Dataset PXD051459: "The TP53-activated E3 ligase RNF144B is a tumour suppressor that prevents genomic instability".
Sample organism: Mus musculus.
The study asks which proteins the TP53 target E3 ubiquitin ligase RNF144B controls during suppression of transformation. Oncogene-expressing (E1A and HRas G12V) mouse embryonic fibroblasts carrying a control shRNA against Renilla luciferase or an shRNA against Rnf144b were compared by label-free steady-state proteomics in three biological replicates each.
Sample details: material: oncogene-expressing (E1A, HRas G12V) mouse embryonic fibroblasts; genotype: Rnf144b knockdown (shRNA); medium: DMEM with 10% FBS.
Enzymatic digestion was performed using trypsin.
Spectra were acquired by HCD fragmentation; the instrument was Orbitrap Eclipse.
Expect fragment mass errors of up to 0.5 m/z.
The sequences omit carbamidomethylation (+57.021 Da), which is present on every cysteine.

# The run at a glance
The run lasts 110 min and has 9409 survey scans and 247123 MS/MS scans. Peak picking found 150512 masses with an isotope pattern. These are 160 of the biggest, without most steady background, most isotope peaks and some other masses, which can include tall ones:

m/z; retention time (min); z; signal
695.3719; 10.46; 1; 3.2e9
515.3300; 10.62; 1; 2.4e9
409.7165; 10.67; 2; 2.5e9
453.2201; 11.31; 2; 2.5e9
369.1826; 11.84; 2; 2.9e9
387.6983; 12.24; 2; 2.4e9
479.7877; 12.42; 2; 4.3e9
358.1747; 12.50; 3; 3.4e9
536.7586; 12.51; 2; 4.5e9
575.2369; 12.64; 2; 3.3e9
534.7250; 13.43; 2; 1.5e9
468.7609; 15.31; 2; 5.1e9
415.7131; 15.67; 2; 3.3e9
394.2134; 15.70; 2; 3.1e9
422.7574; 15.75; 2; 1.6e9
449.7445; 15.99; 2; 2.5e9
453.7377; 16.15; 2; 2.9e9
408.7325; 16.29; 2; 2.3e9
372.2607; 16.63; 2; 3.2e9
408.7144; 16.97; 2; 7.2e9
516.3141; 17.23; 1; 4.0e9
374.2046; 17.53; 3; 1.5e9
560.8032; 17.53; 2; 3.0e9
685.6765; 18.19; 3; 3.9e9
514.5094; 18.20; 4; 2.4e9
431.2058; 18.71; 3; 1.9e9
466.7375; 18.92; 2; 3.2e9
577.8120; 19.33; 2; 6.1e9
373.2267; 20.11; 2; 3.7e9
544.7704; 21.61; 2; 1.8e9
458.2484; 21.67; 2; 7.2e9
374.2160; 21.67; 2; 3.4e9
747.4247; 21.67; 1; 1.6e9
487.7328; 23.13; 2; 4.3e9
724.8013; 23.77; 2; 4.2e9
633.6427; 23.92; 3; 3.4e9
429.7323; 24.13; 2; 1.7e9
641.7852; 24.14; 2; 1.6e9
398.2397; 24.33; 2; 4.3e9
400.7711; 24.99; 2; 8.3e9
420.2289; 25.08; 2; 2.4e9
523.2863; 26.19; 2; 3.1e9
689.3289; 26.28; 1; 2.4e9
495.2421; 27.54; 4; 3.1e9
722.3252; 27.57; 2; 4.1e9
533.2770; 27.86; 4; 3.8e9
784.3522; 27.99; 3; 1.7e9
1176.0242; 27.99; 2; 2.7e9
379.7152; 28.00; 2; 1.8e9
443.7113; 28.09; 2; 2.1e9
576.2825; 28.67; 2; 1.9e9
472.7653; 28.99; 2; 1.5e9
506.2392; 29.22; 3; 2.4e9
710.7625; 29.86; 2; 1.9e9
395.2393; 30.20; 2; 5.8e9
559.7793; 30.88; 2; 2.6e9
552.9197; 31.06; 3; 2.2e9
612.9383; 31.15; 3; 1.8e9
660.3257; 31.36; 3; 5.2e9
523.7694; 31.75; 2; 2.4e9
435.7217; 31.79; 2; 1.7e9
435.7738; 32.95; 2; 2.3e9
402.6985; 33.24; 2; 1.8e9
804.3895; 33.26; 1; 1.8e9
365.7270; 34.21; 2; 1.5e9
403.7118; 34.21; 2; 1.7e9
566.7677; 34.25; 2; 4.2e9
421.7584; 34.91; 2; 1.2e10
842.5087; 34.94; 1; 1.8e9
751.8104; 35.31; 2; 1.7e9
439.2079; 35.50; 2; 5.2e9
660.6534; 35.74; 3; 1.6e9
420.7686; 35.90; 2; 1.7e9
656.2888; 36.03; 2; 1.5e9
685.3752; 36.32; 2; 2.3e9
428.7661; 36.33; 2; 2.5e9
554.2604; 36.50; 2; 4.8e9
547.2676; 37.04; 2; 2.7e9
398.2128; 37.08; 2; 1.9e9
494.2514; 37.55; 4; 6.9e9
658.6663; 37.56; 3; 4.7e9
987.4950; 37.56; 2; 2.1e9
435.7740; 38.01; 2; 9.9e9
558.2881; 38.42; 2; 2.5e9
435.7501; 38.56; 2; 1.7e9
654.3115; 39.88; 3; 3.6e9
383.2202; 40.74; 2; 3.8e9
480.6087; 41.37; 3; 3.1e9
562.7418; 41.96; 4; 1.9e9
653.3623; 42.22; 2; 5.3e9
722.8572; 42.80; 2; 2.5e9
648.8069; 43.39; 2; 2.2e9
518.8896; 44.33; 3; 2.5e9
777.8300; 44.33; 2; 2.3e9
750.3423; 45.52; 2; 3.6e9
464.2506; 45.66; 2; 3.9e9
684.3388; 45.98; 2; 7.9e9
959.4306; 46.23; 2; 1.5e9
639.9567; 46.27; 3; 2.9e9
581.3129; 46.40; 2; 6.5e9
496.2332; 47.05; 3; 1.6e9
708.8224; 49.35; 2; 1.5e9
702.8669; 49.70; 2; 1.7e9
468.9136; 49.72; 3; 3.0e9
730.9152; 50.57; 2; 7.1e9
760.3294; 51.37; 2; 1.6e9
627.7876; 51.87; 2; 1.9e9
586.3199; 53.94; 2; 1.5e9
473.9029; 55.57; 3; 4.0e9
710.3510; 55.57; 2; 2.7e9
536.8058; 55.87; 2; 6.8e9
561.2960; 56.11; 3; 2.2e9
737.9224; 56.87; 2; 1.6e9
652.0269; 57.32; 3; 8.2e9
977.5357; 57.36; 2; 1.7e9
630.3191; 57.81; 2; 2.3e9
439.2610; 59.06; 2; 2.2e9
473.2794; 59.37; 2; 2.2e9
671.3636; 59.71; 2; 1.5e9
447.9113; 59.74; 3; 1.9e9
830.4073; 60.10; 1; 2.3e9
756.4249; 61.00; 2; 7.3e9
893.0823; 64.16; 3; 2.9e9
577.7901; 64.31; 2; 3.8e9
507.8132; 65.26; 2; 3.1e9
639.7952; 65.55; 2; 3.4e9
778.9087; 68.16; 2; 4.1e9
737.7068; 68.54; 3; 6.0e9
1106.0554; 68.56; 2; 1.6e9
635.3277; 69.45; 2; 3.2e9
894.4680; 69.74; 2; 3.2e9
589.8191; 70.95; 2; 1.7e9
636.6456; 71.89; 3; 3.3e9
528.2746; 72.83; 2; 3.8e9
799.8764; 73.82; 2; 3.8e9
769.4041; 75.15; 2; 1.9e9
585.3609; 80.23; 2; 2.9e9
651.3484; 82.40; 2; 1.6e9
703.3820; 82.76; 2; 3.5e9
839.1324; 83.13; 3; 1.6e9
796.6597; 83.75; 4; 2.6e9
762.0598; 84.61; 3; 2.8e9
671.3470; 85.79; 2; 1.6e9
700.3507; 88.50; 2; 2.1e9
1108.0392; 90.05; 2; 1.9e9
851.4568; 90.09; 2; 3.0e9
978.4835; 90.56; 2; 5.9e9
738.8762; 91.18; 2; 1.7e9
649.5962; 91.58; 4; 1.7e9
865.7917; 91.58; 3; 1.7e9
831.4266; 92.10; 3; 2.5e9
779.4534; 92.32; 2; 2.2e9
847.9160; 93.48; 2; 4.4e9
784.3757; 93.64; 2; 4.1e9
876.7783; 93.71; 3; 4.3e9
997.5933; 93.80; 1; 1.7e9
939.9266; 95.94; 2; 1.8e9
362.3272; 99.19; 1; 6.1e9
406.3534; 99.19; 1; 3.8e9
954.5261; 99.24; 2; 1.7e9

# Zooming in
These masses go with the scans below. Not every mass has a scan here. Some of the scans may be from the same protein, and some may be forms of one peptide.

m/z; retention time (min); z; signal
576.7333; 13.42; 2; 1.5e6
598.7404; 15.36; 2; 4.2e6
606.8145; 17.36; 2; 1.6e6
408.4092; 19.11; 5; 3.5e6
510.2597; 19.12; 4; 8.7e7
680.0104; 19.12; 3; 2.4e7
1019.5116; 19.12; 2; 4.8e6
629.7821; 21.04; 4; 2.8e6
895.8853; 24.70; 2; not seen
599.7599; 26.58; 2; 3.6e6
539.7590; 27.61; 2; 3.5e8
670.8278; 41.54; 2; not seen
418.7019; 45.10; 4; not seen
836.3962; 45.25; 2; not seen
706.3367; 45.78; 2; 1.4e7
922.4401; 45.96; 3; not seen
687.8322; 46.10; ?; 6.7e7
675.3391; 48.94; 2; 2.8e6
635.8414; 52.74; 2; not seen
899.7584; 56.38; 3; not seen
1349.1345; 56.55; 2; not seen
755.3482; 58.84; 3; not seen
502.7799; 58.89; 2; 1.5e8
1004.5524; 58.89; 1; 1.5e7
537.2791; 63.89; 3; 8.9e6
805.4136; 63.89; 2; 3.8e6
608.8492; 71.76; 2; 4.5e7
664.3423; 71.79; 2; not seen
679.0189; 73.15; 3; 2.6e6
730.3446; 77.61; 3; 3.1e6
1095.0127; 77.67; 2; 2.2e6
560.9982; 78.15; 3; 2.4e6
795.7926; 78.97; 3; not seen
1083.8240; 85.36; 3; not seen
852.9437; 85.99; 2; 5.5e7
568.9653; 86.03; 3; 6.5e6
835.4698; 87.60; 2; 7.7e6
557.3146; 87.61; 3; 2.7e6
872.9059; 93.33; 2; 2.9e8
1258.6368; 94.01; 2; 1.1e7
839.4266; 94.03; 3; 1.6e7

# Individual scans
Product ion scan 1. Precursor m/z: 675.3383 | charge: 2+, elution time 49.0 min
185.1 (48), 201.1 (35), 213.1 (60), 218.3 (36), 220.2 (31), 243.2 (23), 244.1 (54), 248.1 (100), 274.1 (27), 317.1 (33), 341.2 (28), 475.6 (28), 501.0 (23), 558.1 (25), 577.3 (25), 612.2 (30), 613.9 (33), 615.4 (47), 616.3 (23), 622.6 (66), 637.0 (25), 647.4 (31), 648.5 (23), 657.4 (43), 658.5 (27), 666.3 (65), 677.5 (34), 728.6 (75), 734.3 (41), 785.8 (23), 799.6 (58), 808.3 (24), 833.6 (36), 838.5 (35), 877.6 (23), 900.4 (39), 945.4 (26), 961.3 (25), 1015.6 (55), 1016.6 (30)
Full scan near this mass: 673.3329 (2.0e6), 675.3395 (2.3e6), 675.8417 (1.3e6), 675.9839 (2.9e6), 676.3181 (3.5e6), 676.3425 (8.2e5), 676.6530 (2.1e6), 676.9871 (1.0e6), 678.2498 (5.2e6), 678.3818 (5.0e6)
Annotated peaks: 218.3 -> y2 +AK | 615.4 -> y6 | 728.6 -> y7 +L | 799.6 -> y8 +A | 900.4 -> y9 +T | 1015.6 -> y10 +D | 248.1 -> b2 +SC | 220.2 -> a2 | 317.1 -> y3 or b3-H2O | 666.3 -> parent-H2O++ | 616.3 -> y6 iso1 | 1016.6 -> y10 iso1
Match: SCSDTALNAIVAK (confidence 99%)

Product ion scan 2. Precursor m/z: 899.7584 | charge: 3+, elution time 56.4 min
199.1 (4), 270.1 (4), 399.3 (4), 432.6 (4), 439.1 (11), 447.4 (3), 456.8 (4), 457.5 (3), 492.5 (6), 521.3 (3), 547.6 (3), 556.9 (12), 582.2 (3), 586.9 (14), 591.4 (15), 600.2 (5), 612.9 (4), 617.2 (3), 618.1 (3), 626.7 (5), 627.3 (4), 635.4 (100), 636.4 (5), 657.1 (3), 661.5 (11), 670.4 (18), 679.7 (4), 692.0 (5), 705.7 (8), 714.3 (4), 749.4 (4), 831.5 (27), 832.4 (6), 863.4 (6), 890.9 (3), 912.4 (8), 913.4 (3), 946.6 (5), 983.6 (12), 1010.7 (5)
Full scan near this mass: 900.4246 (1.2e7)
Annotated peaks: 521.3 -> y4 | 831.5 -> y7 +PNV | 946.6 -> y8 +D | 586.9 -> y10++ +PE | 635.4 -> y11++ +P | 912.4 -> b9 | 456.8 -> b9++ | 983.6 -> b10 +A | 556.9 -> b11++ +E | 439.1 -> b5-H2O | 591.4 -> b12-H2O++ | 670.4 -> b14-H2O++ | 832.4 -> y7 iso1 | 913.4 -> b9 iso1
Match: AGDGRPCPTAESASAPPEDPNVNFLK (confidence 90%)

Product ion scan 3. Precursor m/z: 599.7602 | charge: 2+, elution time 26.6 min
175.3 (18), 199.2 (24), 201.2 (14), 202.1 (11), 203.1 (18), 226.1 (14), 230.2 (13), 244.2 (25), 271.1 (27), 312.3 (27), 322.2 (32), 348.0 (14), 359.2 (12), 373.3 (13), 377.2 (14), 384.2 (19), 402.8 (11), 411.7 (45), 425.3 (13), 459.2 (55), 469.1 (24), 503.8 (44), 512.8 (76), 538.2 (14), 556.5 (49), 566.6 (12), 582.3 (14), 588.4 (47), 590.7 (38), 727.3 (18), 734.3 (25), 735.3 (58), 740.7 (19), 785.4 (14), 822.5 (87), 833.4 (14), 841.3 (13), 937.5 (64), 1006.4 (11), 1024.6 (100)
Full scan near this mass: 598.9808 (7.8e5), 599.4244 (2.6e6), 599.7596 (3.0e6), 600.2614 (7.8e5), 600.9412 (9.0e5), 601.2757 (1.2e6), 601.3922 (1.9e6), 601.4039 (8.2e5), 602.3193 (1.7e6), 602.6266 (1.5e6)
Annotated peaks: 322.2 -> y2 +FR | 459.2 -> y3 +H | 588.4 -> y4 +E | 735.3 -> y5 +F | 822.5 -> y6 +S | 411.7 -> y6++ | 937.5 -> y7 +D | 1024.6 -> y8 +S | 556.5 -> y9++ +S | 377.2 -> b4 | 244.2 -> b3-H2O | 359.2 -> b4-H2O | 175.3 -> y1 or b2 | 512.8 -> y8++ or b9++ | 1006.4 -> b9-H2O or y8-H2O | 590.7 -> parent-H2O++
Match: SSSDSFEHFR (confidence 99%)

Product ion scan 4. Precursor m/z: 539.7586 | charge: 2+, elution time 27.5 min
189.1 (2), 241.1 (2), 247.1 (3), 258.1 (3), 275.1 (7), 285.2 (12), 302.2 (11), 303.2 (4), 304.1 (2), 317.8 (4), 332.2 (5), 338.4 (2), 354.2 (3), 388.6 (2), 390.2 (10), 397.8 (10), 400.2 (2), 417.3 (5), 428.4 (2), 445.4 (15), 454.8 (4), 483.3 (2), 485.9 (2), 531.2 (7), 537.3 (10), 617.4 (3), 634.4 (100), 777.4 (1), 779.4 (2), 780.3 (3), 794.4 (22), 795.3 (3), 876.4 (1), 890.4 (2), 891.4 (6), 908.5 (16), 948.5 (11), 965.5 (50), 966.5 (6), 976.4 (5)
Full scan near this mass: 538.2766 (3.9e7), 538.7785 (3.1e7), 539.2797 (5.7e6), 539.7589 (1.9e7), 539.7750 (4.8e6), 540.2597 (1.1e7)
Annotated peaks: 303.2 -> y2 +QR | 390.2 -> y3 +S | 537.3 -> y4 +F | 634.4 -> y5 +P | 317.8 -> y5++ | 794.4 -> y6 +C | 397.8 -> y6++ | 908.5 -> y7 +N | 454.8 -> y7++ | 965.5 -> y8 +G | 483.3 -> y8++ | 285.2 -> b3 +IGN | 617.4 -> y5-NH3 | 777.4 -> y6-NH3 | 891.4 -> y7-NH3 | 948.5 -> y8-NH3 | 417.3 -> a4 | 795.3 -> y6 iso1 | 966.5 -> y8 iso1
Match: IGNCPFSQR (confidence 99%)

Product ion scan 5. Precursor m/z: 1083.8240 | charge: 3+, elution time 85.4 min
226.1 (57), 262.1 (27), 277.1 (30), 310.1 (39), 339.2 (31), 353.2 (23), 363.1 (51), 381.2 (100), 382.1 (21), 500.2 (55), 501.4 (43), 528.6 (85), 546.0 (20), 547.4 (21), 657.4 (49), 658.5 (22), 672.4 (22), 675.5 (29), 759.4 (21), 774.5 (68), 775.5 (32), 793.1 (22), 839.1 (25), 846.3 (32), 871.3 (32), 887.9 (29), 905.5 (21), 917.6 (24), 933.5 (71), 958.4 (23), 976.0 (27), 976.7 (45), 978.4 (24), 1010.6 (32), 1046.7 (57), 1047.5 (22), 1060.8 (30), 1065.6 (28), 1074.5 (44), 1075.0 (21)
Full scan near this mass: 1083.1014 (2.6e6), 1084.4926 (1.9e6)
Annotated peaks: 262.1 -> y2 +DK | 363.1 -> y3 +T | 672.4 -> y6 +GHD | 759.4 -> y7 +S | 846.3 -> y8 +S | 933.5 -> y9 +S | 1046.7 -> y10 +L | 839.1 -> y16++ | 976.0 -> y19++ +CGG | 675.5 -> b6 | 774.5 -> b7 +V | 871.3 -> b8 +P | 310.1 -> b3-H2O | 381.2 -> b4-H2O | 657.4 -> b6-H2O | 382.1 -> b4-H2O iso1 | 658.5 -> b6-H2O iso1 | 775.5 -> b7 iso1 | 1047.5 -> y10 iso1
Match: EPTAFEVPQLSVCGGSEDADILSSSGHDTDK picked at isotope +1 (confidence 90%)

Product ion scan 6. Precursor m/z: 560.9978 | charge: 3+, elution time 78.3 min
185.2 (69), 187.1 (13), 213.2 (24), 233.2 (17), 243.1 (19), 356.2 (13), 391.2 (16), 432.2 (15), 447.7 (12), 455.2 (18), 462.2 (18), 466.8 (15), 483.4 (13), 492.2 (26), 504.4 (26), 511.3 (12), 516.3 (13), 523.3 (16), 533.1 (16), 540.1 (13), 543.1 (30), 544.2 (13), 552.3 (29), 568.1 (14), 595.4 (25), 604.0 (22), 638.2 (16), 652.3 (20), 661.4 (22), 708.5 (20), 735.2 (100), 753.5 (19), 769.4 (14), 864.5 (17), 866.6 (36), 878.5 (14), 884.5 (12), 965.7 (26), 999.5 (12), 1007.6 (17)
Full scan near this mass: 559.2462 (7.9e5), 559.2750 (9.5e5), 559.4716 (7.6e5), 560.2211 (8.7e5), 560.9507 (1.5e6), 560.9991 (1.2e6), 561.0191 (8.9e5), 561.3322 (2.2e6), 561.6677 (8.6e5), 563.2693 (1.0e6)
Annotated peaks: 753.5 -> y6 | 866.6 -> y7 +I | 965.7 -> y8 +V | 483.4 -> y8++ | 540.1 -> y9++ +L | 604.0 -> y10++ +Q | 661.4 -> y11++ +D | 735.2 -> y12++ +F | 213.2 -> b2 +VI | 185.2 -> a2
Match: VIFDQLVITHQVLR (confidence 99%)

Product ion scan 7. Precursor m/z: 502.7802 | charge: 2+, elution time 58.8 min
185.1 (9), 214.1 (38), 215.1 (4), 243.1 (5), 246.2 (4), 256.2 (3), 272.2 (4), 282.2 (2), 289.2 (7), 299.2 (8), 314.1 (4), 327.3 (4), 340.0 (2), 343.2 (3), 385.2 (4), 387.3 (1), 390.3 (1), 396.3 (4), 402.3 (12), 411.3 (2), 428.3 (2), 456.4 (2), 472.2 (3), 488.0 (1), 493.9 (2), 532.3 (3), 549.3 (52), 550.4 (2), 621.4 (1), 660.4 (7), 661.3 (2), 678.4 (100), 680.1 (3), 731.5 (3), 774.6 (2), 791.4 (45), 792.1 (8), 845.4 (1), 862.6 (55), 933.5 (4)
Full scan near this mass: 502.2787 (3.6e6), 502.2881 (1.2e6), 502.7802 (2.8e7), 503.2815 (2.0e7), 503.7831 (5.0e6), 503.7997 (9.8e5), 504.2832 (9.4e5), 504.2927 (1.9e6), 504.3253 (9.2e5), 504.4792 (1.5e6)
Annotated peaks: 289.2 -> y2 +NR | 402.3 -> y3 +L | 549.3 -> y4 +F | 678.4 -> y5 +E | 791.4 -> y6 +L | 396.3 -> y6++ | 862.6 -> y7 +A | 933.5 -> y8 +A | 214.1 -> b3 +AAA | 327.3 -> b4 +L | 456.4 -> b5 +E | 272.2 -> y2-NH3 | 385.2 -> y3-NH3 | 532.3 -> y4-NH3 | 660.4 -> y5-H2O | 299.2 -> a4 | 493.9 -> parent-H2O++ | 550.4 -> y4 iso1
Match: AAALEFLNR (confidence 99%)

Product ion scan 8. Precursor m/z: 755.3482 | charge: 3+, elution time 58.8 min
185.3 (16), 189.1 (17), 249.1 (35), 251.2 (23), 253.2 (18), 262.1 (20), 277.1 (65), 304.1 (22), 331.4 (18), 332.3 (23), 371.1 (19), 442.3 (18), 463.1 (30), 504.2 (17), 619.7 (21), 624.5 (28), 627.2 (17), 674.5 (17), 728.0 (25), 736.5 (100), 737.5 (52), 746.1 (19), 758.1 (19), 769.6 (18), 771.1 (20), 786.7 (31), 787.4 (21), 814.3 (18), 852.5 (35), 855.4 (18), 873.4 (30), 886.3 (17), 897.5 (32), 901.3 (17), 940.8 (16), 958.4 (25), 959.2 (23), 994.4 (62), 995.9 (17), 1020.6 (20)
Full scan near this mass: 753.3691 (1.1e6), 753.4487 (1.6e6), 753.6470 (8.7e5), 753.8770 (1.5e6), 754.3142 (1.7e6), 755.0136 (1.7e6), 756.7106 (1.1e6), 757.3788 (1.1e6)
Annotated peaks: 262.1 -> y2 +SR | 769.6 -> y6 | 897.5 -> y7 +Q | 736.5 -> y12++ | 786.7 -> y13++ +T | 901.3 -> y15++ +VE | 958.4 -> y16++ +D | 994.4 -> y17++ +A | 277.1 -> b2 +FE | 463.1 -> b4 +AD | 249.1 -> a2
Match: FEADVETPFQSDQHLEQSR picked at isotope +1 (confidence 90%)

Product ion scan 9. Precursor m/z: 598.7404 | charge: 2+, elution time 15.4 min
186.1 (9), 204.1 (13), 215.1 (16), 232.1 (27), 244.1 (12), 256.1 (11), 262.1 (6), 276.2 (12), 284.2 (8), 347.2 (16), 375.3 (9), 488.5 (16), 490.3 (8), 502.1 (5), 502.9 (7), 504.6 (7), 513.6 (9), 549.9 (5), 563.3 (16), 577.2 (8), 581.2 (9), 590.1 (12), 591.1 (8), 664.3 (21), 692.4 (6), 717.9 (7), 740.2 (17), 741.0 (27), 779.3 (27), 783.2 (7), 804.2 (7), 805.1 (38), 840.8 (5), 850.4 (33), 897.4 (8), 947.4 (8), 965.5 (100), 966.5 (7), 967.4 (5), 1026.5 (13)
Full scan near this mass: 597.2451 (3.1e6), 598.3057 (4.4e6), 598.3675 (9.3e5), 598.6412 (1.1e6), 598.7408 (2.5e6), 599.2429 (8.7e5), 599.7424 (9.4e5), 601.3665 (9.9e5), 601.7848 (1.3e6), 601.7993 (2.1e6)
Annotated peaks: 262.1 -> y2 +DK | 375.3 -> y3 +L | 490.3 -> y4 +D | 577.2 -> y5 +S | 664.3 -> y6 +S | 779.3 -> y7 +D | 850.4 -> y8 +A | 965.5 -> y9 +D | 563.3 -> y10++ +C | 232.1 -> b2 +AC | 347.2 -> b3 +D | 244.1 -> y2-H2O | 947.4 -> y9-H2O | 215.1 -> b2-NH3 | 804.2 -> b8-H2O | 204.1 -> a2 | 590.1 -> parent-H2O++ | 966.5 -> y9 iso1
Match: ACDADSSDLDK (confidence 99%)

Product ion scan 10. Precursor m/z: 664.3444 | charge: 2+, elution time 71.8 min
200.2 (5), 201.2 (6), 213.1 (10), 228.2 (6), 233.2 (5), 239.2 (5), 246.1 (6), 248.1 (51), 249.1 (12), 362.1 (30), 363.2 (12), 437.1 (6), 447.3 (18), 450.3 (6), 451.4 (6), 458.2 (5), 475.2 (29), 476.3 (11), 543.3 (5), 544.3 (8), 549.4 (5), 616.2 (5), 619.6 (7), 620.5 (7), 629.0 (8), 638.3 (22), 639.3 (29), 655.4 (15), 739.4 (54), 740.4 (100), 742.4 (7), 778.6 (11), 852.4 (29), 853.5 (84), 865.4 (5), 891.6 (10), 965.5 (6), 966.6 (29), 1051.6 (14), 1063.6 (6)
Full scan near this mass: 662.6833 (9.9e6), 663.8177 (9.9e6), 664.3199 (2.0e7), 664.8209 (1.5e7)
Annotated peaks: 246.1 -> y2 +AR | 852.4 -> y7 | 965.5 -> y8 +L | 362.1 -> b3 +YTP | 475.2 -> b4 +L | 638.3 -> b5 +Y | 739.4 -> b6 +T | 966.6 -> b8 +AR | 228.2 -> y2-H2O | 458.2 -> b4-NH3 | 1063.6 -> b9-H2O | 447.3 -> a4 | 476.3 -> b4 iso1
Match: YTPLYTARDAR picked at isotope +1 (confidence 99%)

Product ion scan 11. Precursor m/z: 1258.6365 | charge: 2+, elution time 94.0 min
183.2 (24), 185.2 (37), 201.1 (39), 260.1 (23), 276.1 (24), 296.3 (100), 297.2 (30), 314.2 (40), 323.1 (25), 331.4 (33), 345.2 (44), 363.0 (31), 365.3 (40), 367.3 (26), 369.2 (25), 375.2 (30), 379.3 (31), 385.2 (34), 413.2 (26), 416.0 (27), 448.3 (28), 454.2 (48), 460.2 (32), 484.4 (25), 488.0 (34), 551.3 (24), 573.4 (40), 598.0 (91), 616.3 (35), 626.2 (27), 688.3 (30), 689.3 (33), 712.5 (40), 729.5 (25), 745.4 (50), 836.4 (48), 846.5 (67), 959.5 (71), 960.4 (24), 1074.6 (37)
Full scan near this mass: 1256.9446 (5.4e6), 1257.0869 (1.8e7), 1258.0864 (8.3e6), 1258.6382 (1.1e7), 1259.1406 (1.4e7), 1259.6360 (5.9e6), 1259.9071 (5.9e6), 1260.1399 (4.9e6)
Annotated peaks: 260.1 -> y2 +LK | 331.4 -> y3 +A | 460.2 -> y4 +E | 745.4 -> y7 +GDL | 846.5 -> y8 +T | 959.5 -> y9 +L | 1074.6 -> y10 +D | 201.1 -> b2 +LS | 314.2 -> b3 +L | 413.2 -> b4 +V | 183.2 -> b2-H2O | 296.3 -> b3-H2O | 573.4 -> y5 or b5 | 688.3 -> b6 or y6 | 960.4 -> y9 iso1
Match: LSLVCDSAPGPITMDLTGDLEALK (confidence 99%)

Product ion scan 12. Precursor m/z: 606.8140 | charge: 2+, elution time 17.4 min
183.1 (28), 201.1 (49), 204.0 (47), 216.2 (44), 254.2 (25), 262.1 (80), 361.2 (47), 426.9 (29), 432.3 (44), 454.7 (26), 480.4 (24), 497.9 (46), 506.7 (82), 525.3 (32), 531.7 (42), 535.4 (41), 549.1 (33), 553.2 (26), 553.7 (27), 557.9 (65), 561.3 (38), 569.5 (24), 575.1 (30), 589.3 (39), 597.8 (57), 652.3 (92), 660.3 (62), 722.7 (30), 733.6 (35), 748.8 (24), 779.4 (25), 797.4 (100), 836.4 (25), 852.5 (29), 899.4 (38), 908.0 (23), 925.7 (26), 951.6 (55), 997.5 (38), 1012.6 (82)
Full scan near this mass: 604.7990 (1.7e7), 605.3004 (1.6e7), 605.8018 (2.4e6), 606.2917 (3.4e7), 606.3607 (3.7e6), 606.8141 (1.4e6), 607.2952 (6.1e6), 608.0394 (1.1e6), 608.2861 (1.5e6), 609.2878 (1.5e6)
Annotated peaks: 262.1 -> y2 +DK | 361.2 -> y3 +V | 432.3 -> y4 +A | 561.3 -> y5 +E | 660.3 -> y6 +V | 797.4 -> y7 +H | 925.7 -> y8 +Q | 1012.6 -> y9 +S | 506.7 -> y9++ | 201.1 -> b2 +SL | 553.2 -> b5 +SQH | 652.3 -> b6 +V | 852.5 -> b8 +EA | 426.9 -> b8++ | 951.6 -> b9 +V | 779.4 -> y7-H2O | 183.1 -> b2-H2O | 597.8 -> parent-H2O++
Match: SLSQHVEAVDK (confidence 99%)

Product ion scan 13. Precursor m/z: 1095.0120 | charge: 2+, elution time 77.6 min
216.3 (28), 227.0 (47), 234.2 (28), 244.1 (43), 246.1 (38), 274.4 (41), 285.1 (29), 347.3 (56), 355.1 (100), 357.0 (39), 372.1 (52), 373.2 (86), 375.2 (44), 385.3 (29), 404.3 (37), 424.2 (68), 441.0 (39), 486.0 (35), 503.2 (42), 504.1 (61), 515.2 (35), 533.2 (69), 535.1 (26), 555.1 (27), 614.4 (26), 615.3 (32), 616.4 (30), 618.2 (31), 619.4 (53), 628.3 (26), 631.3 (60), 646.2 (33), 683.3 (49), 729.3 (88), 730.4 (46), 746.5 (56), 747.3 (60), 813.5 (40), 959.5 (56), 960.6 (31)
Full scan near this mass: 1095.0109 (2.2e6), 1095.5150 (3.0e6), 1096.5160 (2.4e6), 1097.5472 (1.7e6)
Annotated peaks: 234.2 -> y2 +SK | 347.3 -> y3 +I | 503.2 -> y5 +GV | 631.3 -> y6 +Q | 746.5 -> y7 +D | 959.5 -> y9 +NV | 373.2 -> b3 +EDQ | 533.2 -> b4 +C | 646.2 -> b5 +L | 747.3 -> b6 +T | 216.3 -> y2-H2O | 614.4 -> y6-NH3 | 227.0 -> b2-H2O | 355.1 -> b3-H2O | 515.2 -> b4-H2O | 628.3 -> b5-H2O | 729.3 -> b6-H2O | 730.4 -> b6-H2O iso1 | 960.6 -> y9 iso1
Match: EDQCLTPEAWNVDQGVISK (confidence 99%)

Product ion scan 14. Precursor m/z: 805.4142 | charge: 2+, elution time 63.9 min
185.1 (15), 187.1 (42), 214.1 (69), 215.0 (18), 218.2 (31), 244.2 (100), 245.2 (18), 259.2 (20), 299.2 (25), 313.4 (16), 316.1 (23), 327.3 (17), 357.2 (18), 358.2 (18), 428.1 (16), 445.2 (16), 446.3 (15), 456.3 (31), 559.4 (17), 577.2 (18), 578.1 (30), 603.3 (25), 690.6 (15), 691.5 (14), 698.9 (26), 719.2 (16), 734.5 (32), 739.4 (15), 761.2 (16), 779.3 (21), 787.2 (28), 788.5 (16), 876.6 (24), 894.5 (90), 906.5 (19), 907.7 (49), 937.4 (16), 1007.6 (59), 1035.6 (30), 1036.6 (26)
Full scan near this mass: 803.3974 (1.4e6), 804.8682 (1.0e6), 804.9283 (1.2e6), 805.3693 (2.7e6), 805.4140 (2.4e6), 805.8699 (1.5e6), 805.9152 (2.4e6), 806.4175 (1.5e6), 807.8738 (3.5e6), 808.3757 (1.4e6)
Against scan 7, this peptide measures about 605.27 Da heavier. The peaks in common include scan 7's b3, b4 and b5. Moved by the same mass, divided by the ion's charge: that scan's y2 to 894.5 (y7 here), y3 to 1007.6 (y8 here), y6++ to 698.9 (y11++ here).
Annotated peaks: 218.2 -> y2 +AK | 779.3 -> y6 | 894.5 -> y7 +N[Deamidated] | 1007.6 -> y8 +L | 578.1 -> y9++ +F | 698.9 -> y11++ +LE | 734.5 -> y12++ +A | 214.1 -> b3 +AAA | 327.3 -> b4 +L | 456.3 -> b5 +E | 603.3 -> b6 +F | 876.6 -> y7-H2O | 299.2 -> a4
Match: AAALEFLN[Deamidated]RFEEAK (confidence 95%)

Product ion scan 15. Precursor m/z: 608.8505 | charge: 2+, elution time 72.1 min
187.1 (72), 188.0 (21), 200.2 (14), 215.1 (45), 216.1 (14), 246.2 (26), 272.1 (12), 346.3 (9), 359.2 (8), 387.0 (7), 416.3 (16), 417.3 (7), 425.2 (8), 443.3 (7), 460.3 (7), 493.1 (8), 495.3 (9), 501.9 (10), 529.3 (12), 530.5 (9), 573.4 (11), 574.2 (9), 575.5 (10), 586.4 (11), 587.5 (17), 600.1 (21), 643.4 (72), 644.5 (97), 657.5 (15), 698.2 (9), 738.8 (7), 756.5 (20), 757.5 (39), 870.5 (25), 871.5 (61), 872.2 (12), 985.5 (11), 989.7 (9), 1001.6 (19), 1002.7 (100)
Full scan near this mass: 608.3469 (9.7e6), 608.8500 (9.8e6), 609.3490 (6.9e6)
Annotated peaks: 246.2 -> y2 +AR | 416.3 -> y4 +AV | 529.3 -> y5 +L | 586.4 -> y6 +G | 643.4 -> y7 +G | 756.5 -> y8 +L | 870.5 -> y9 +N | 1001.6 -> y10 +M | 215.1 -> b2 +TL | 346.3 -> b3 +M | 460.3 -> b4 +N | 573.4 -> b5 +L | 871.5 -> b9 | 443.3 -> b4-NH3 | 187.1 -> a2
Match: TLMNLGGLAVAR picked at isotope +1 (confidence 90%)

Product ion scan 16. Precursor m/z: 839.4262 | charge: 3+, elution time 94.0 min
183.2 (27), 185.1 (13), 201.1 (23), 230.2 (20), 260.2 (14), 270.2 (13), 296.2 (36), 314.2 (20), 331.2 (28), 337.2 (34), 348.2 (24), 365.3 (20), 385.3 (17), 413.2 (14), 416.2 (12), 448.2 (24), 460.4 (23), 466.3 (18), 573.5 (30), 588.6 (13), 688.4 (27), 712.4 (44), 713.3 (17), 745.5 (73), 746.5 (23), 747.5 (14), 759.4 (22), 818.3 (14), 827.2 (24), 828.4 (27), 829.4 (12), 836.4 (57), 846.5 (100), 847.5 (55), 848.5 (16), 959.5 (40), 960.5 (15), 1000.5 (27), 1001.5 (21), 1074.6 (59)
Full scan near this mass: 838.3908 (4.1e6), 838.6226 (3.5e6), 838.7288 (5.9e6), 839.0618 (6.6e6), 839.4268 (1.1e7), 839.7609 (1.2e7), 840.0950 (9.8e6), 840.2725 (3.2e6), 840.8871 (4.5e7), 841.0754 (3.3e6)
The same neutral mass as scan 11, in a different charge state and at about the same time. Recurring here: that scan's b3, b4, y2, y3, y4, y7, y9 and y10.
Annotated peaks: 260.2 -> y2 +LK | 331.2 -> y3 +A | 460.4 -> y4 +E | 573.5 -> y5 +L | 745.5 -> y7 +GD | 959.5 -> y9 +LT | 1074.6 -> y10 +D | 201.1 -> b2 +LS | 314.2 -> b3 +L | 413.2 -> b4 +V | 1000.5 -> b10 | 183.2 -> b2-H2O | 296.2 -> b3-H2O | 385.3 -> a4 | 688.4 -> y6 or b6 | 827.2 -> b16-H2O++ or y16-H2O++ | 828.4 -> b8-H2O or y8-H2O | 836.4 -> y16++ or b16++ | 846.5 -> y8 or b8 | 746.5 -> y7 iso1 | 960.5 -> y9 iso1 | 1001.5 -> b10 iso1
Match: LSLVCDSAPGPITMDLTGDLEALK (confidence 99%)

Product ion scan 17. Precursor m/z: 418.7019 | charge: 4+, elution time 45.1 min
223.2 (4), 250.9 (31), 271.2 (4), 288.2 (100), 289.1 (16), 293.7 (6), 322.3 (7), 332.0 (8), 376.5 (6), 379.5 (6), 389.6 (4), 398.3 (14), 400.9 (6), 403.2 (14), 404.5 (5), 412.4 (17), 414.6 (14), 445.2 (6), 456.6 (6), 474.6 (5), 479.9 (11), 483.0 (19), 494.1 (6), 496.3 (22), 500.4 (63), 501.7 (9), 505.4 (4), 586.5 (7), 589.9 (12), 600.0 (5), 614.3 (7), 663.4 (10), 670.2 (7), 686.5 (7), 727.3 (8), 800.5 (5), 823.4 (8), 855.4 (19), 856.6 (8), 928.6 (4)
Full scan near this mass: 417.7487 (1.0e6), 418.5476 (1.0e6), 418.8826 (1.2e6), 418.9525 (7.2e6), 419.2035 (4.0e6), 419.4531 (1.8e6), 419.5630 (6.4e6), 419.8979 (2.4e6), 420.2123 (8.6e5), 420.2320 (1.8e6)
Annotated peaks: 288.2 -> y2 +IR | 403.2 -> y3 +D | 500.4 -> y4 +P | 250.9 -> y4++ | 663.4 -> y5 +Y | 800.5 -> y6 +H | 400.9 -> y6++ | 928.6 -> y7 +Q | 589.9 -> y9++ +HI | 670.2 -> y10++ +C | 494.1 -> b3 +WFC | 505.4 -> b7++ | 271.2 -> y2-NH3 | 855.4 -> b6-NH3 | 496.3 -> b7-H2O++ or y11+++ | 414.6 -> parent-H2O++++ | 856.6 -> b6-NH3 iso1
Match: WFCHIQHYPDIR (confidence 99%)

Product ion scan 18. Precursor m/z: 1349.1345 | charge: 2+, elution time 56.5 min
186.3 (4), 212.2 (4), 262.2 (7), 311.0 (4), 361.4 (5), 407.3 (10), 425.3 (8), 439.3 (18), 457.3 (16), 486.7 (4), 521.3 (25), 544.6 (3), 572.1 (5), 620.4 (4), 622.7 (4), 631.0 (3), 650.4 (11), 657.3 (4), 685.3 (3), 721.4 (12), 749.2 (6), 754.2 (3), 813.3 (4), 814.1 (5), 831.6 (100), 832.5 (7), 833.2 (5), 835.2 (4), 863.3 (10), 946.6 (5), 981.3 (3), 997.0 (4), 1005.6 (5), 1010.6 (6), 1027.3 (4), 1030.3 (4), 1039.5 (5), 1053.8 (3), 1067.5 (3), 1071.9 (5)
The same neutral mass as scan 2, in a different charge state and at about the same time. Shared peaks include that scan's y4, y7 and y8.
Annotated peaks: 407.3 -> y3 +FLK | 521.3 -> y4 +N | 620.4 -> y5 +V | 831.6 -> y7 +PN | 946.6 -> y8 +D | 457.3 -> b5 | 439.3 -> b5-H2O | 832.5 -> y7 iso1
Match: AGDGRPCPTAESASAPPEDPNVNFLK (confidence 60%)

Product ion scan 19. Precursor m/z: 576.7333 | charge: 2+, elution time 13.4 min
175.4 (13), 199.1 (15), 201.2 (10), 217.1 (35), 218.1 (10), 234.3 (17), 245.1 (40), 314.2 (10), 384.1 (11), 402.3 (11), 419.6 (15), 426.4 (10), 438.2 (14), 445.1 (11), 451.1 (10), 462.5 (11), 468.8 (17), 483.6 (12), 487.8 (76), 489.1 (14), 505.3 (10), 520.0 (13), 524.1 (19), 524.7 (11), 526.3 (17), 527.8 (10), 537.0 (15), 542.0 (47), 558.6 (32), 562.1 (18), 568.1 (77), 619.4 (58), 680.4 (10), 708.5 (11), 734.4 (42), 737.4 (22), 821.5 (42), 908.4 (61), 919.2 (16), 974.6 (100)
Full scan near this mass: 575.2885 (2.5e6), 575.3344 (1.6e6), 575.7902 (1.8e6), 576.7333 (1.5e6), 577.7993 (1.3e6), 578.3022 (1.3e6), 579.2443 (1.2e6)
Annotated peaks: 175.4 -> y1 +R | 505.3 -> y4 +MAQ | 619.4 -> y6 +GG | 734.4 -> y7 +D | 821.5 -> y8 +S | 908.4 -> y9 +S | 245.1 -> b2 +DE | 314.2 -> b3-H2O | 217.1 -> a2 | 568.1 -> parent-H2O++
Match: DESSDGGMAQR (confidence 99%)

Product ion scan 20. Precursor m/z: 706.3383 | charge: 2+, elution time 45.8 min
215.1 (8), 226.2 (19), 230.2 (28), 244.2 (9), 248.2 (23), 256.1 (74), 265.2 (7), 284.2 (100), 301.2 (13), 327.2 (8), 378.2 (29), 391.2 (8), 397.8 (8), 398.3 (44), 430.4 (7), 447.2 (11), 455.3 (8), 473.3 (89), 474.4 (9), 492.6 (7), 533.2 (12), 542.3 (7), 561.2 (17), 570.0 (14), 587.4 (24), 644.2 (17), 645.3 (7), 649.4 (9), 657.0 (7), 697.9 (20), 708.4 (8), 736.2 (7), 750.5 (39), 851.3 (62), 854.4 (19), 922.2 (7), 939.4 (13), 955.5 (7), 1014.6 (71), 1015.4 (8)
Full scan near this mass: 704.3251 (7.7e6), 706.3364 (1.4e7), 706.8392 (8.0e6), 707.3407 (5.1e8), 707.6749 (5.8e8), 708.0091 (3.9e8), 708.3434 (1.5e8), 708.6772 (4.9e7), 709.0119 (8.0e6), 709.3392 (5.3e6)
Annotated peaks: 248.2 -> y2 +TK | 473.3 -> y4 +PQ | 587.4 -> y5 +N | 750.5 -> y6 +Y | 851.3 -> y7 +T | 1014.6 -> y8 +Y | 284.2 -> b2 +PW | 398.3 -> b3 +N | 561.2 -> b4 +Y | 939.4 -> b7 +TYN | 230.2 -> y2-H2O | 455.3 -> y4-H2O | 644.2 -> b5-H2O | 256.1 -> a2 | 474.4 -> y4 iso1 | 1015.4 -> y8 iso1
Match: PWNYTYNPQTK (confidence 99%)

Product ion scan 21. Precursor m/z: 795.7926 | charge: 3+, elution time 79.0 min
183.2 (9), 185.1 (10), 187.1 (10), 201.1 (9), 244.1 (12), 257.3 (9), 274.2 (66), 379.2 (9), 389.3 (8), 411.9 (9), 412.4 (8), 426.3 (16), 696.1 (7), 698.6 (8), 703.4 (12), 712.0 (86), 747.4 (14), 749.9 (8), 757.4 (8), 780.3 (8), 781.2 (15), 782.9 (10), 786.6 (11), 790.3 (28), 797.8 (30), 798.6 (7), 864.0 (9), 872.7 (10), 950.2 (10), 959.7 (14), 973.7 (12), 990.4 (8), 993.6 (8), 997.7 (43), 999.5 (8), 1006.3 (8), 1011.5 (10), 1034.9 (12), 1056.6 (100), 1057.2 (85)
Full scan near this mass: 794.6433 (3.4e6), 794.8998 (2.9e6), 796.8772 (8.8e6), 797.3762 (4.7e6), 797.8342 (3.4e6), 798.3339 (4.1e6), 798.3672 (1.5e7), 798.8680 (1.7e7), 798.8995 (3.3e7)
Annotated peaks: 274.2 -> y2 +VR | 389.3 -> y3 +D | 872.7 -> y7 | 698.6 -> y12++ | 782.9 -> y14++ +PA | 959.7 -> y17++ +PTR | 411.9 -> b7++ | 757.4 -> b14++ | 999.5 -> b18++ | 1056.6 -> b19++ +D
Match: RVVLPTRPAPPTVEQILEDVR (confidence 90%)

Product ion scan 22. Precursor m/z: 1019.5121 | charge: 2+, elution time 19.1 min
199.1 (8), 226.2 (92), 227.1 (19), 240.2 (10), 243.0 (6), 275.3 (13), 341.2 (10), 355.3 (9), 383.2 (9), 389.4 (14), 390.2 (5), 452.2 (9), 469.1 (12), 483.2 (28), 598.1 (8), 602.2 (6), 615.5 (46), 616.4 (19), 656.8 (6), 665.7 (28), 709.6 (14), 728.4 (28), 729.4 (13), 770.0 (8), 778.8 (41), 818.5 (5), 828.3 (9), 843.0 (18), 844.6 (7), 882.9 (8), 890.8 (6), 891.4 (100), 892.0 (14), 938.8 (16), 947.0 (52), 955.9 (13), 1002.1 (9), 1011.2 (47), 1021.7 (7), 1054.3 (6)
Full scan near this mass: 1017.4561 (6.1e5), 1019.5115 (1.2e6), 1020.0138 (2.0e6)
Annotated peaks: 275.3 -> y2 +KK | 389.4 -> y3 +N | 615.5 -> y5 +PE | 728.4 -> y6 +L | 665.7 -> y11++ | 778.8 -> y13++ +PE | 891.4 -> y15++ +PK | 955.9 -> y16++ +E | 355.3 -> b3 +KEP | 483.2 -> b4 +K | 709.6 -> b6 +PE | 240.2 -> b2-H2O | 947.0 -> b16++ or y16-H2O++ | 616.4 -> y5 iso1 | 729.4 -> y6 iso1
Match: KEPKPEPMEEDLPENKK (confidence 99%)

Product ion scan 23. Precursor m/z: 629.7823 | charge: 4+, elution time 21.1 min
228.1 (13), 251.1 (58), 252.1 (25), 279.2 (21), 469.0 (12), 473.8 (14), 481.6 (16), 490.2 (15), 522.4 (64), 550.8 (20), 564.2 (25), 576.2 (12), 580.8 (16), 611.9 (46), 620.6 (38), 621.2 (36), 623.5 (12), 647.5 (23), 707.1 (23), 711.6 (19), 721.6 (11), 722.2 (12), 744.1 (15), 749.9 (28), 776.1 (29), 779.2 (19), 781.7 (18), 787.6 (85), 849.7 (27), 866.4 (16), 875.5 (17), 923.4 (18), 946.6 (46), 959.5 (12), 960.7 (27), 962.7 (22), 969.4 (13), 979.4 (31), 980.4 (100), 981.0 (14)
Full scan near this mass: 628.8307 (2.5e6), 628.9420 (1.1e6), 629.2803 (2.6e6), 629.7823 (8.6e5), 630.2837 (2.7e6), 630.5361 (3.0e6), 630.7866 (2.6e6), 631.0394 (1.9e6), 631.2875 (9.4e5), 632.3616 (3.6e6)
Annotated peaks: 979.4 -> y10 | 490.2 -> y10++ | 611.9 -> y13++ +AGD | 647.5 -> y14++ +A | 776.1 -> y16++ +EQ | 875.5 -> y19++ +GAA | 576.2 -> y12++ or y6-H2O | 711.6 -> y15++ or b15++
Match: TTTSSCEGAAEQAAGDRGDGGHVGPK (confidence 90%)

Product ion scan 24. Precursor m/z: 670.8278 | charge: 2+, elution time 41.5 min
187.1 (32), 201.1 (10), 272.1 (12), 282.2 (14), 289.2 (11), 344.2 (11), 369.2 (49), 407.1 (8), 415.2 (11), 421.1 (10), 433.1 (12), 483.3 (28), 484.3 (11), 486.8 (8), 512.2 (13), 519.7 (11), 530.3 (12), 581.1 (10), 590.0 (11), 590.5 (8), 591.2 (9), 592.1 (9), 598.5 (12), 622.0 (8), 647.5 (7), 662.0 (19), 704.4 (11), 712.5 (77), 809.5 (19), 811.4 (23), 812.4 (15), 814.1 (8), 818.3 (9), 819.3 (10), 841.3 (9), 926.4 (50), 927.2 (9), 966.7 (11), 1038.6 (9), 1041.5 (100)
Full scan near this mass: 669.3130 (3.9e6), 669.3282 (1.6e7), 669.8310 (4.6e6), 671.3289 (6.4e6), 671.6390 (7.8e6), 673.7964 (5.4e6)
Annotated peaks: 369.2 -> y3 +PPR | 483.3 -> y4 +N | 712.5 -> y6 +ND | 811.4 -> y7 +V | 926.4 -> y8 +D | 1041.5 -> y9 +D | 187.1 -> b2 +VS | 415.2 -> b4 +LD | 530.3 -> b5 +D | 282.2 -> b3-H2O | 512.2 -> b5-H2O | 272.1 -> y2 or a3 | 662.0 -> parent-H2O++ | 484.3 -> y4 iso1 | 812.4 -> y7 iso1
Match: VSLDDVNDNPPR (confidence 99%)

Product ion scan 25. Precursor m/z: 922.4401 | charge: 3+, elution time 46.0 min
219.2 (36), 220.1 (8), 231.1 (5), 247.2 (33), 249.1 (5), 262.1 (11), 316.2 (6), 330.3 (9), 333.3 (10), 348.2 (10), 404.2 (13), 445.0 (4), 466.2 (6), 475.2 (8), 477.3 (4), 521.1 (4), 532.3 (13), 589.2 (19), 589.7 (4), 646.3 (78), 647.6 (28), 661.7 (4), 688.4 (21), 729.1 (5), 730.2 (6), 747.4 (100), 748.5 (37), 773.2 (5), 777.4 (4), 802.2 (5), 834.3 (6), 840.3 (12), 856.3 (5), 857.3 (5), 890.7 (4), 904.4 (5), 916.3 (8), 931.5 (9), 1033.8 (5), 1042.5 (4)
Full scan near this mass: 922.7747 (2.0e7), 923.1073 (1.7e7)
Annotated peaks: no ion series assigned
Match: none found

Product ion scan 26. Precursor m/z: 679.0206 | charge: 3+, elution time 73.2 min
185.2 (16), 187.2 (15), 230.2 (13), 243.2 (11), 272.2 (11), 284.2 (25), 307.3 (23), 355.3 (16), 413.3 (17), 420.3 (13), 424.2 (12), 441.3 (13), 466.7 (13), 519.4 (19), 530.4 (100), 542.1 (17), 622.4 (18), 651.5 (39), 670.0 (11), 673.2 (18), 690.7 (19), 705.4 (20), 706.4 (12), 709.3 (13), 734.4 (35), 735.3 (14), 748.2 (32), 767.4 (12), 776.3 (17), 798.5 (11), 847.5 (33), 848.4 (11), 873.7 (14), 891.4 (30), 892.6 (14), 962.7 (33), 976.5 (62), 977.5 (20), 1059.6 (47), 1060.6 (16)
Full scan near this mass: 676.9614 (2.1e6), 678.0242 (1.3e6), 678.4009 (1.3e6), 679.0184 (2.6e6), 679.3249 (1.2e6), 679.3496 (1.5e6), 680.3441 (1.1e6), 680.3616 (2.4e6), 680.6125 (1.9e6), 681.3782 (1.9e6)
Annotated peaks: 307.3 -> y2 +CK | 420.3 -> y3 +L | 519.4 -> y4 +V | 705.4 -> y6 +SV | 776.3 -> y7 +A | 891.4 -> y8 +D | 962.7 -> y9 +A | 1059.6 -> y10 +P | 530.4 -> y10++ | 651.5 -> y12++ +LE | 734.4 -> b6 | 847.5 -> b7 +L | 424.2 -> b7++ | 976.5 -> b8 +E | 709.3 -> b13++ | 673.2 -> parent-H2O+++ | 735.3 -> b6 iso1 | 848.4 -> b7 iso1 | 892.6 -> y8 iso1 | 977.5 -> b8 iso1 | 1060.6 -> y10 iso1
Match: KFEESLLEPADASVVLCK (confidence 99%)

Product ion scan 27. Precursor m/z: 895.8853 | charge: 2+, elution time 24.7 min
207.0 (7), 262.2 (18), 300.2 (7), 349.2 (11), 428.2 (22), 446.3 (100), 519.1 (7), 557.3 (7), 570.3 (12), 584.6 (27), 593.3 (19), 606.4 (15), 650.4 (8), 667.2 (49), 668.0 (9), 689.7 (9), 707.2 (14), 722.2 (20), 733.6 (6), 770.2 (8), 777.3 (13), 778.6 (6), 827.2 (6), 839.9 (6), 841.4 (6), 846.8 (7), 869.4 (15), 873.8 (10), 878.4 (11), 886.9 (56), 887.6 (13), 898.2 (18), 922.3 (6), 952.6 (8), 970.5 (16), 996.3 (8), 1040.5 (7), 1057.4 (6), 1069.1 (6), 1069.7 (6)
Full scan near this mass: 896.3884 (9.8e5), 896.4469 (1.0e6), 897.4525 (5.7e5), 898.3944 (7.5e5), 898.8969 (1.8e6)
Annotated peaks: 262.2 -> y2 +DK | 349.2 -> y3 +S | 446.3 -> y4 +P | 606.4 -> y5 +C | 707.2 -> y6 +T | 922.3 -> y8 +TN | 593.3 -> b5 | 722.2 -> b6 +E | 869.4 -> b7 +F | 970.5 -> b8 +T | 428.2 -> y4-H2O | 952.6 -> b8-H2O | 207.0 -> a2 | 841.4 -> a7 | 886.9 -> parent-H2O++
Match: AYSRDEFTNTCPSDK (confidence 99%)

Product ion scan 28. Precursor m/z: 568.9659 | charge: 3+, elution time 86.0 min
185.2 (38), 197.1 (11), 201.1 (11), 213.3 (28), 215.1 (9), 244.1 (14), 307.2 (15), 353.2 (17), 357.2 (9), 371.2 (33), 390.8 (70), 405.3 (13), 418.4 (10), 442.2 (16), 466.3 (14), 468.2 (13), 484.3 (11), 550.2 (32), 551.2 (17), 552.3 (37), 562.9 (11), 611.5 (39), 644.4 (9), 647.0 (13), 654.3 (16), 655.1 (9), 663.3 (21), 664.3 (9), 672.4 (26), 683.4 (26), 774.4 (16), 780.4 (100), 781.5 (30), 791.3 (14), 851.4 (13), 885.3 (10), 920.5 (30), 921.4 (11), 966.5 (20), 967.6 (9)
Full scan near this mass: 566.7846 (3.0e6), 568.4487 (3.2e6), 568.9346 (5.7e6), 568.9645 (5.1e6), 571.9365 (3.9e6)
Annotated peaks: 405.3 -> y4 | 552.3 -> y5 +F | 683.4 -> y6 +M | 780.4 -> y7 +P | 851.4 -> y8 +A | 966.5 -> y9 +D | 213.3 -> b2 +VI | 466.3 -> b5-H2O | 185.2 -> a2 | 781.5 -> y7 iso1 | 967.6 -> y9 iso1
Match: VIISAPSADAPMFVMGV (confidence 90%)

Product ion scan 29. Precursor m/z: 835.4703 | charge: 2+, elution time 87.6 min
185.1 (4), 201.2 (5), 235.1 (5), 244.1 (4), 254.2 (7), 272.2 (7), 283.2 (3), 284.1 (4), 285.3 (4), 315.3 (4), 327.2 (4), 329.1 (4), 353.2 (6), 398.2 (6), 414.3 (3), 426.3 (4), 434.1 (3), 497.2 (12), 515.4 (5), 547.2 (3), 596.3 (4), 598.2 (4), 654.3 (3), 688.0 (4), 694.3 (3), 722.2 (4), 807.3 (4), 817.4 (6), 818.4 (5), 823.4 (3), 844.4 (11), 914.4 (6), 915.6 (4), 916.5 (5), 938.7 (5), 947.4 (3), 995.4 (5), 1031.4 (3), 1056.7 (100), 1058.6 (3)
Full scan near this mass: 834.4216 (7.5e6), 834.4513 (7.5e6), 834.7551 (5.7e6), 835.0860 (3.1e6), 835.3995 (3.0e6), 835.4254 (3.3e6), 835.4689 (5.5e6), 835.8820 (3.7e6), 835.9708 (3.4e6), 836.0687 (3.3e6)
Annotated peaks: 547.2 -> y4 | 844.4 -> y7 +AII | 1056.7 -> y9 +PD | 272.2 -> b3 +AVT | 515.4 -> b6 +VSG | 254.2 -> b3-H2O | 353.2 -> b4-H2O | 497.2 -> b6-H2O | 596.3 -> b7-H2O | 244.1 -> a3
Match: AVTVSGVPDAIILCVR (confidence 90%)

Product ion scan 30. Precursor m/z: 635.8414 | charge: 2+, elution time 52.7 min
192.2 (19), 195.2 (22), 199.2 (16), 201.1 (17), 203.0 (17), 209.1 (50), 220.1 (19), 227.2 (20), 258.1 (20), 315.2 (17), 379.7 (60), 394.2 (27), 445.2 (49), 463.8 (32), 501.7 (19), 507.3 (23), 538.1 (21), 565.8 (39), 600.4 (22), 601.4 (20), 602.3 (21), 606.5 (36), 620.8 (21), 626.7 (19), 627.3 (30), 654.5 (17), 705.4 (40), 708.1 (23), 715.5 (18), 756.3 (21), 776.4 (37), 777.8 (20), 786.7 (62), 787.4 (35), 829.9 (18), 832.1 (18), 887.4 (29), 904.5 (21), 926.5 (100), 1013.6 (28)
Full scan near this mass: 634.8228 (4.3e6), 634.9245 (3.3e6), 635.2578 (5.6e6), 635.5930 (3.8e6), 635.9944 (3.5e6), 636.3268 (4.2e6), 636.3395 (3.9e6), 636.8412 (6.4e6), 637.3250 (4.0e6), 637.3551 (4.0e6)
Annotated peaks: 602.3 -> y5 | 715.5 -> y6 +L | 926.5 -> y8 +PN | 463.8 -> y8++ | 1013.6 -> y9 +S | 507.3 -> y9++ | 258.1 -> b3 +SGL | 626.7 -> parent-H2O++
Match: SGLSPNLNVVDR (confidence 90%)

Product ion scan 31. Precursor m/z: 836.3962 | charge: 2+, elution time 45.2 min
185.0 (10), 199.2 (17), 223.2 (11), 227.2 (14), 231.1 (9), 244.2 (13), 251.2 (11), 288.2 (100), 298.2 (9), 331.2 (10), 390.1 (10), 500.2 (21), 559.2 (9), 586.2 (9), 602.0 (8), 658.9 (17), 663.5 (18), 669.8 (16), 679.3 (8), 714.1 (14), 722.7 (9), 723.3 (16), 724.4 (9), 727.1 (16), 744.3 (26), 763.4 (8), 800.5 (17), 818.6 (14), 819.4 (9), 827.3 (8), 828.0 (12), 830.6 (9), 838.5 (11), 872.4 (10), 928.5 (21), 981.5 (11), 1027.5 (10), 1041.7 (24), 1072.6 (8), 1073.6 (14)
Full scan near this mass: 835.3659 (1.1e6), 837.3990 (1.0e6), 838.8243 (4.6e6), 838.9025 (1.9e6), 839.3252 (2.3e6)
The same neutral mass as scan 17, in a different charge state and at about the same time. Shared peaks include scan 17's y2, y4, y5, y6, y7 and y10++.
Annotated peaks: 288.2 -> y2 +IR | 500.2 -> y4 +PD | 663.5 -> y5 +Y | 800.5 -> y6 +H | 928.5 -> y7 +Q | 1041.7 -> y8 +I | 669.8 -> y10++ +CH | 744.3 -> b5 | 872.4 -> b6 +Q | 827.3 -> parent-H2O++
Match: WFCHIQHYPDIR (confidence 99%)

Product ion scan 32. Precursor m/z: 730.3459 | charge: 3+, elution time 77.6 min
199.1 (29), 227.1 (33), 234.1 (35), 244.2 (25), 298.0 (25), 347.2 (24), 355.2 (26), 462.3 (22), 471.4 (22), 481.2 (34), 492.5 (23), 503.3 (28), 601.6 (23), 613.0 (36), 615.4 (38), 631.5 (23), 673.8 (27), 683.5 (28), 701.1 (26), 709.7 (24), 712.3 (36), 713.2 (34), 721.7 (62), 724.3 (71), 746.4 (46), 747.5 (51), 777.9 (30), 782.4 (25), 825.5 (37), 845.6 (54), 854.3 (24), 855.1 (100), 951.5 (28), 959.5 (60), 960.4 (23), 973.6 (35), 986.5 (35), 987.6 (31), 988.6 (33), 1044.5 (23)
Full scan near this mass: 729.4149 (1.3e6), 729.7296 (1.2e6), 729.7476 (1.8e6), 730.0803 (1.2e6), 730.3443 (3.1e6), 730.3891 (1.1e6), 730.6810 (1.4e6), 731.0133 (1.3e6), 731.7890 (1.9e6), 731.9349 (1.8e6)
Same neutral mass as scan 13, in a different charge state and at about the same time. Recurring here: that scan's y2, y3, y5, y6, y7 and y9.
Annotated peaks: 234.1 -> y2 +SK | 347.2 -> y3 +I | 503.3 -> y5 +GV | 631.5 -> y6 +Q | 746.4 -> y7 +D | 845.6 -> y8 +V | 959.5 -> y9 +N | 673.8 -> y12++ +EAW | 721.7 -> y13++ +P | 1044.5 -> b9 | 471.4 -> y9-H2O++ | 227.1 -> b2-H2O | 355.2 -> b3-H2O | 724.3 -> parent-H2O+++ | 960.4 -> y9 iso1
Match: EDQCLTPEAWNVDQGVISK (confidence 99%)

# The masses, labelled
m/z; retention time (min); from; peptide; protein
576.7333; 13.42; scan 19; DESSDGGMAQR; Cep170b
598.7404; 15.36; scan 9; ACDADSSDLDK; Fat1
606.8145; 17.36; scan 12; SLSQHVEAVDK; Cdr2l
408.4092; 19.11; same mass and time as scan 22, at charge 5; KEPKPEPMEEDLPENKK; Stip1
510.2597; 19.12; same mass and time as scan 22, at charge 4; KEPKPEPMEEDLPENKK; Stip1
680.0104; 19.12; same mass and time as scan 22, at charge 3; KEPKPEPMEEDLPENKK; Stip1
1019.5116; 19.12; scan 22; KEPKPEPMEEDLPENKK; Stip1
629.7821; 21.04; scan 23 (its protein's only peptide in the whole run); TTTSSCEGAAEQAAGDRGDGGHVGPK; Usp42 (rests on one peptide)
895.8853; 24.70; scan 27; AYSRDEFTNTCPSDK; Clic4
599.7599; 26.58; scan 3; SSSDSFEHFR; Brd4
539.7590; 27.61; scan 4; IGNCPFSQR; Clic4 (or a close relative)
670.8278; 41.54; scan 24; VSLDDVNDNPPR; Fat1
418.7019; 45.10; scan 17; WFCHIQHYPDIR; Eef1e1
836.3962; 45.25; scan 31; WFCHIQHYPDIR; Eef1e1
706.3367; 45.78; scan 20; PWNYTYNPQTK; Gyg1
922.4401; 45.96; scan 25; unassigned; -
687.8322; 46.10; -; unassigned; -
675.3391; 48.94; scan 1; SCSDTALNAIVAK; Cdr2l
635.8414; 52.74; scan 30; SGLSPNLNVVDR; Sass6
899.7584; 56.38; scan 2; AGDGRPCPTAESASAPPEDPNVNFLK; Sqstm1
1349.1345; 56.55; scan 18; AGDGRPCPTAESASAPPEDPNVNFLK (uncertain); Sqstm1, if the peptide is right
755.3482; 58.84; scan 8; FEADVETPFQSDQHLEQSR picked at isotope +1; Cdk5rap2
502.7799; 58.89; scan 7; AAALEFLNR; Stip1
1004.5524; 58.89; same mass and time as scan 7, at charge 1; AAALEFLNR; Stip1
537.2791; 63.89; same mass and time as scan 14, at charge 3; AAALEFLN[Deamidated]RFEEAK; Stip1
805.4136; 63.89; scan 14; AAALEFLN[Deamidated]RFEEAK; Stip1
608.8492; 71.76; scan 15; TLMNLGGLAVAR picked at isotope +1; Tagln2
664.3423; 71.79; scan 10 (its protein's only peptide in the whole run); YTPLYTARDAR picked at isotope +1; Usp42 (rests on one peptide)
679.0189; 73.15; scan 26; KFEESLLEPADASVVLCK; Fignl1
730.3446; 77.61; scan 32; EDQCLTPEAWNVDQGVISK; Strn
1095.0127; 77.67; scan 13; EDQCLTPEAWNVDQGVISK; Strn
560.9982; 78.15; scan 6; VIFDQLVITHQVLR; Cdk5rap2
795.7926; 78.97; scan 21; RVVLPTRPAPPTVEQILEDVR; UPF0449 protein C19orf25 homolog (Q9D7E4)
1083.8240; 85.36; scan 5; EPTAFEVPQLSVCGGSEDADILSSSGHDTDK picked at isotope +1; Fignl1
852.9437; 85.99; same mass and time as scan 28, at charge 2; VIISAPSADAPMFVMGV; Gapdh
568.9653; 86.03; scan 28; VIISAPSADAPMFVMGV; Gapdh
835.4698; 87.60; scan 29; AVTVSGVPDAIILCVR; Pcbp4
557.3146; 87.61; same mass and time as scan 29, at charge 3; AVTVSGVPDAIILCVR; Pcbp4
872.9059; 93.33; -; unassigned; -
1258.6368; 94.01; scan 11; LSLVCDSAPGPITMDLTGDLEALK; Arhgdib
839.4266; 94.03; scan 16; LSLVCDSAPGPITMDLTGDLEALK; Arhgdib

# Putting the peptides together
- Scans 1 and 12: 2 peptides of Cerebellar degeneration-related protein 2-like (Cdr2l, A2A6T1). These scans cover residues 316-328 and 417-427 of its 465 residues.
- Scans 4 and 27: 2 peptides of Chloride intracellular channel protein 4 (Clic4, Q9QYB1). These scans cover residues 32-40 and 224-238 of its 253 residues. 1 of the peptides could also come from a close relative.
- Scans 5 and 26: 2 peptides of Fidgetin-like protein 1 (Fignl1, Q8BPY9). These scans cover residues 131-179 of its 683 residues.
- Scans 6 and 8: 2 peptides of CDK5 regulatory subunit-associated protein 2 (Cdk5rap2, Q8K389). These scans cover residues 707-725 and 1784-1797 of its 1822 residues.
- Scans 7, 14 and 22: 3 peptides of Stress-induced-phosphoprotein 1 (Stip1, Q60864). These scans cover residues 79-92 and 207-223 of its 543 residues.
- Scans 9 and 24: 2 peptides of FAT atypical cadherin 1 (Fat1, A0A1L1SQU7). These scans cover residues 916-927 and 2439-2449 of its 4645 residues.
- Scans 10 and 23: 2 peptides of Ubiquitin carboxyl-terminal hydrolase 42 (Usp42, B2RQC2). These scans cover residues 906-931 and 1071-1081 of its 1324 residues.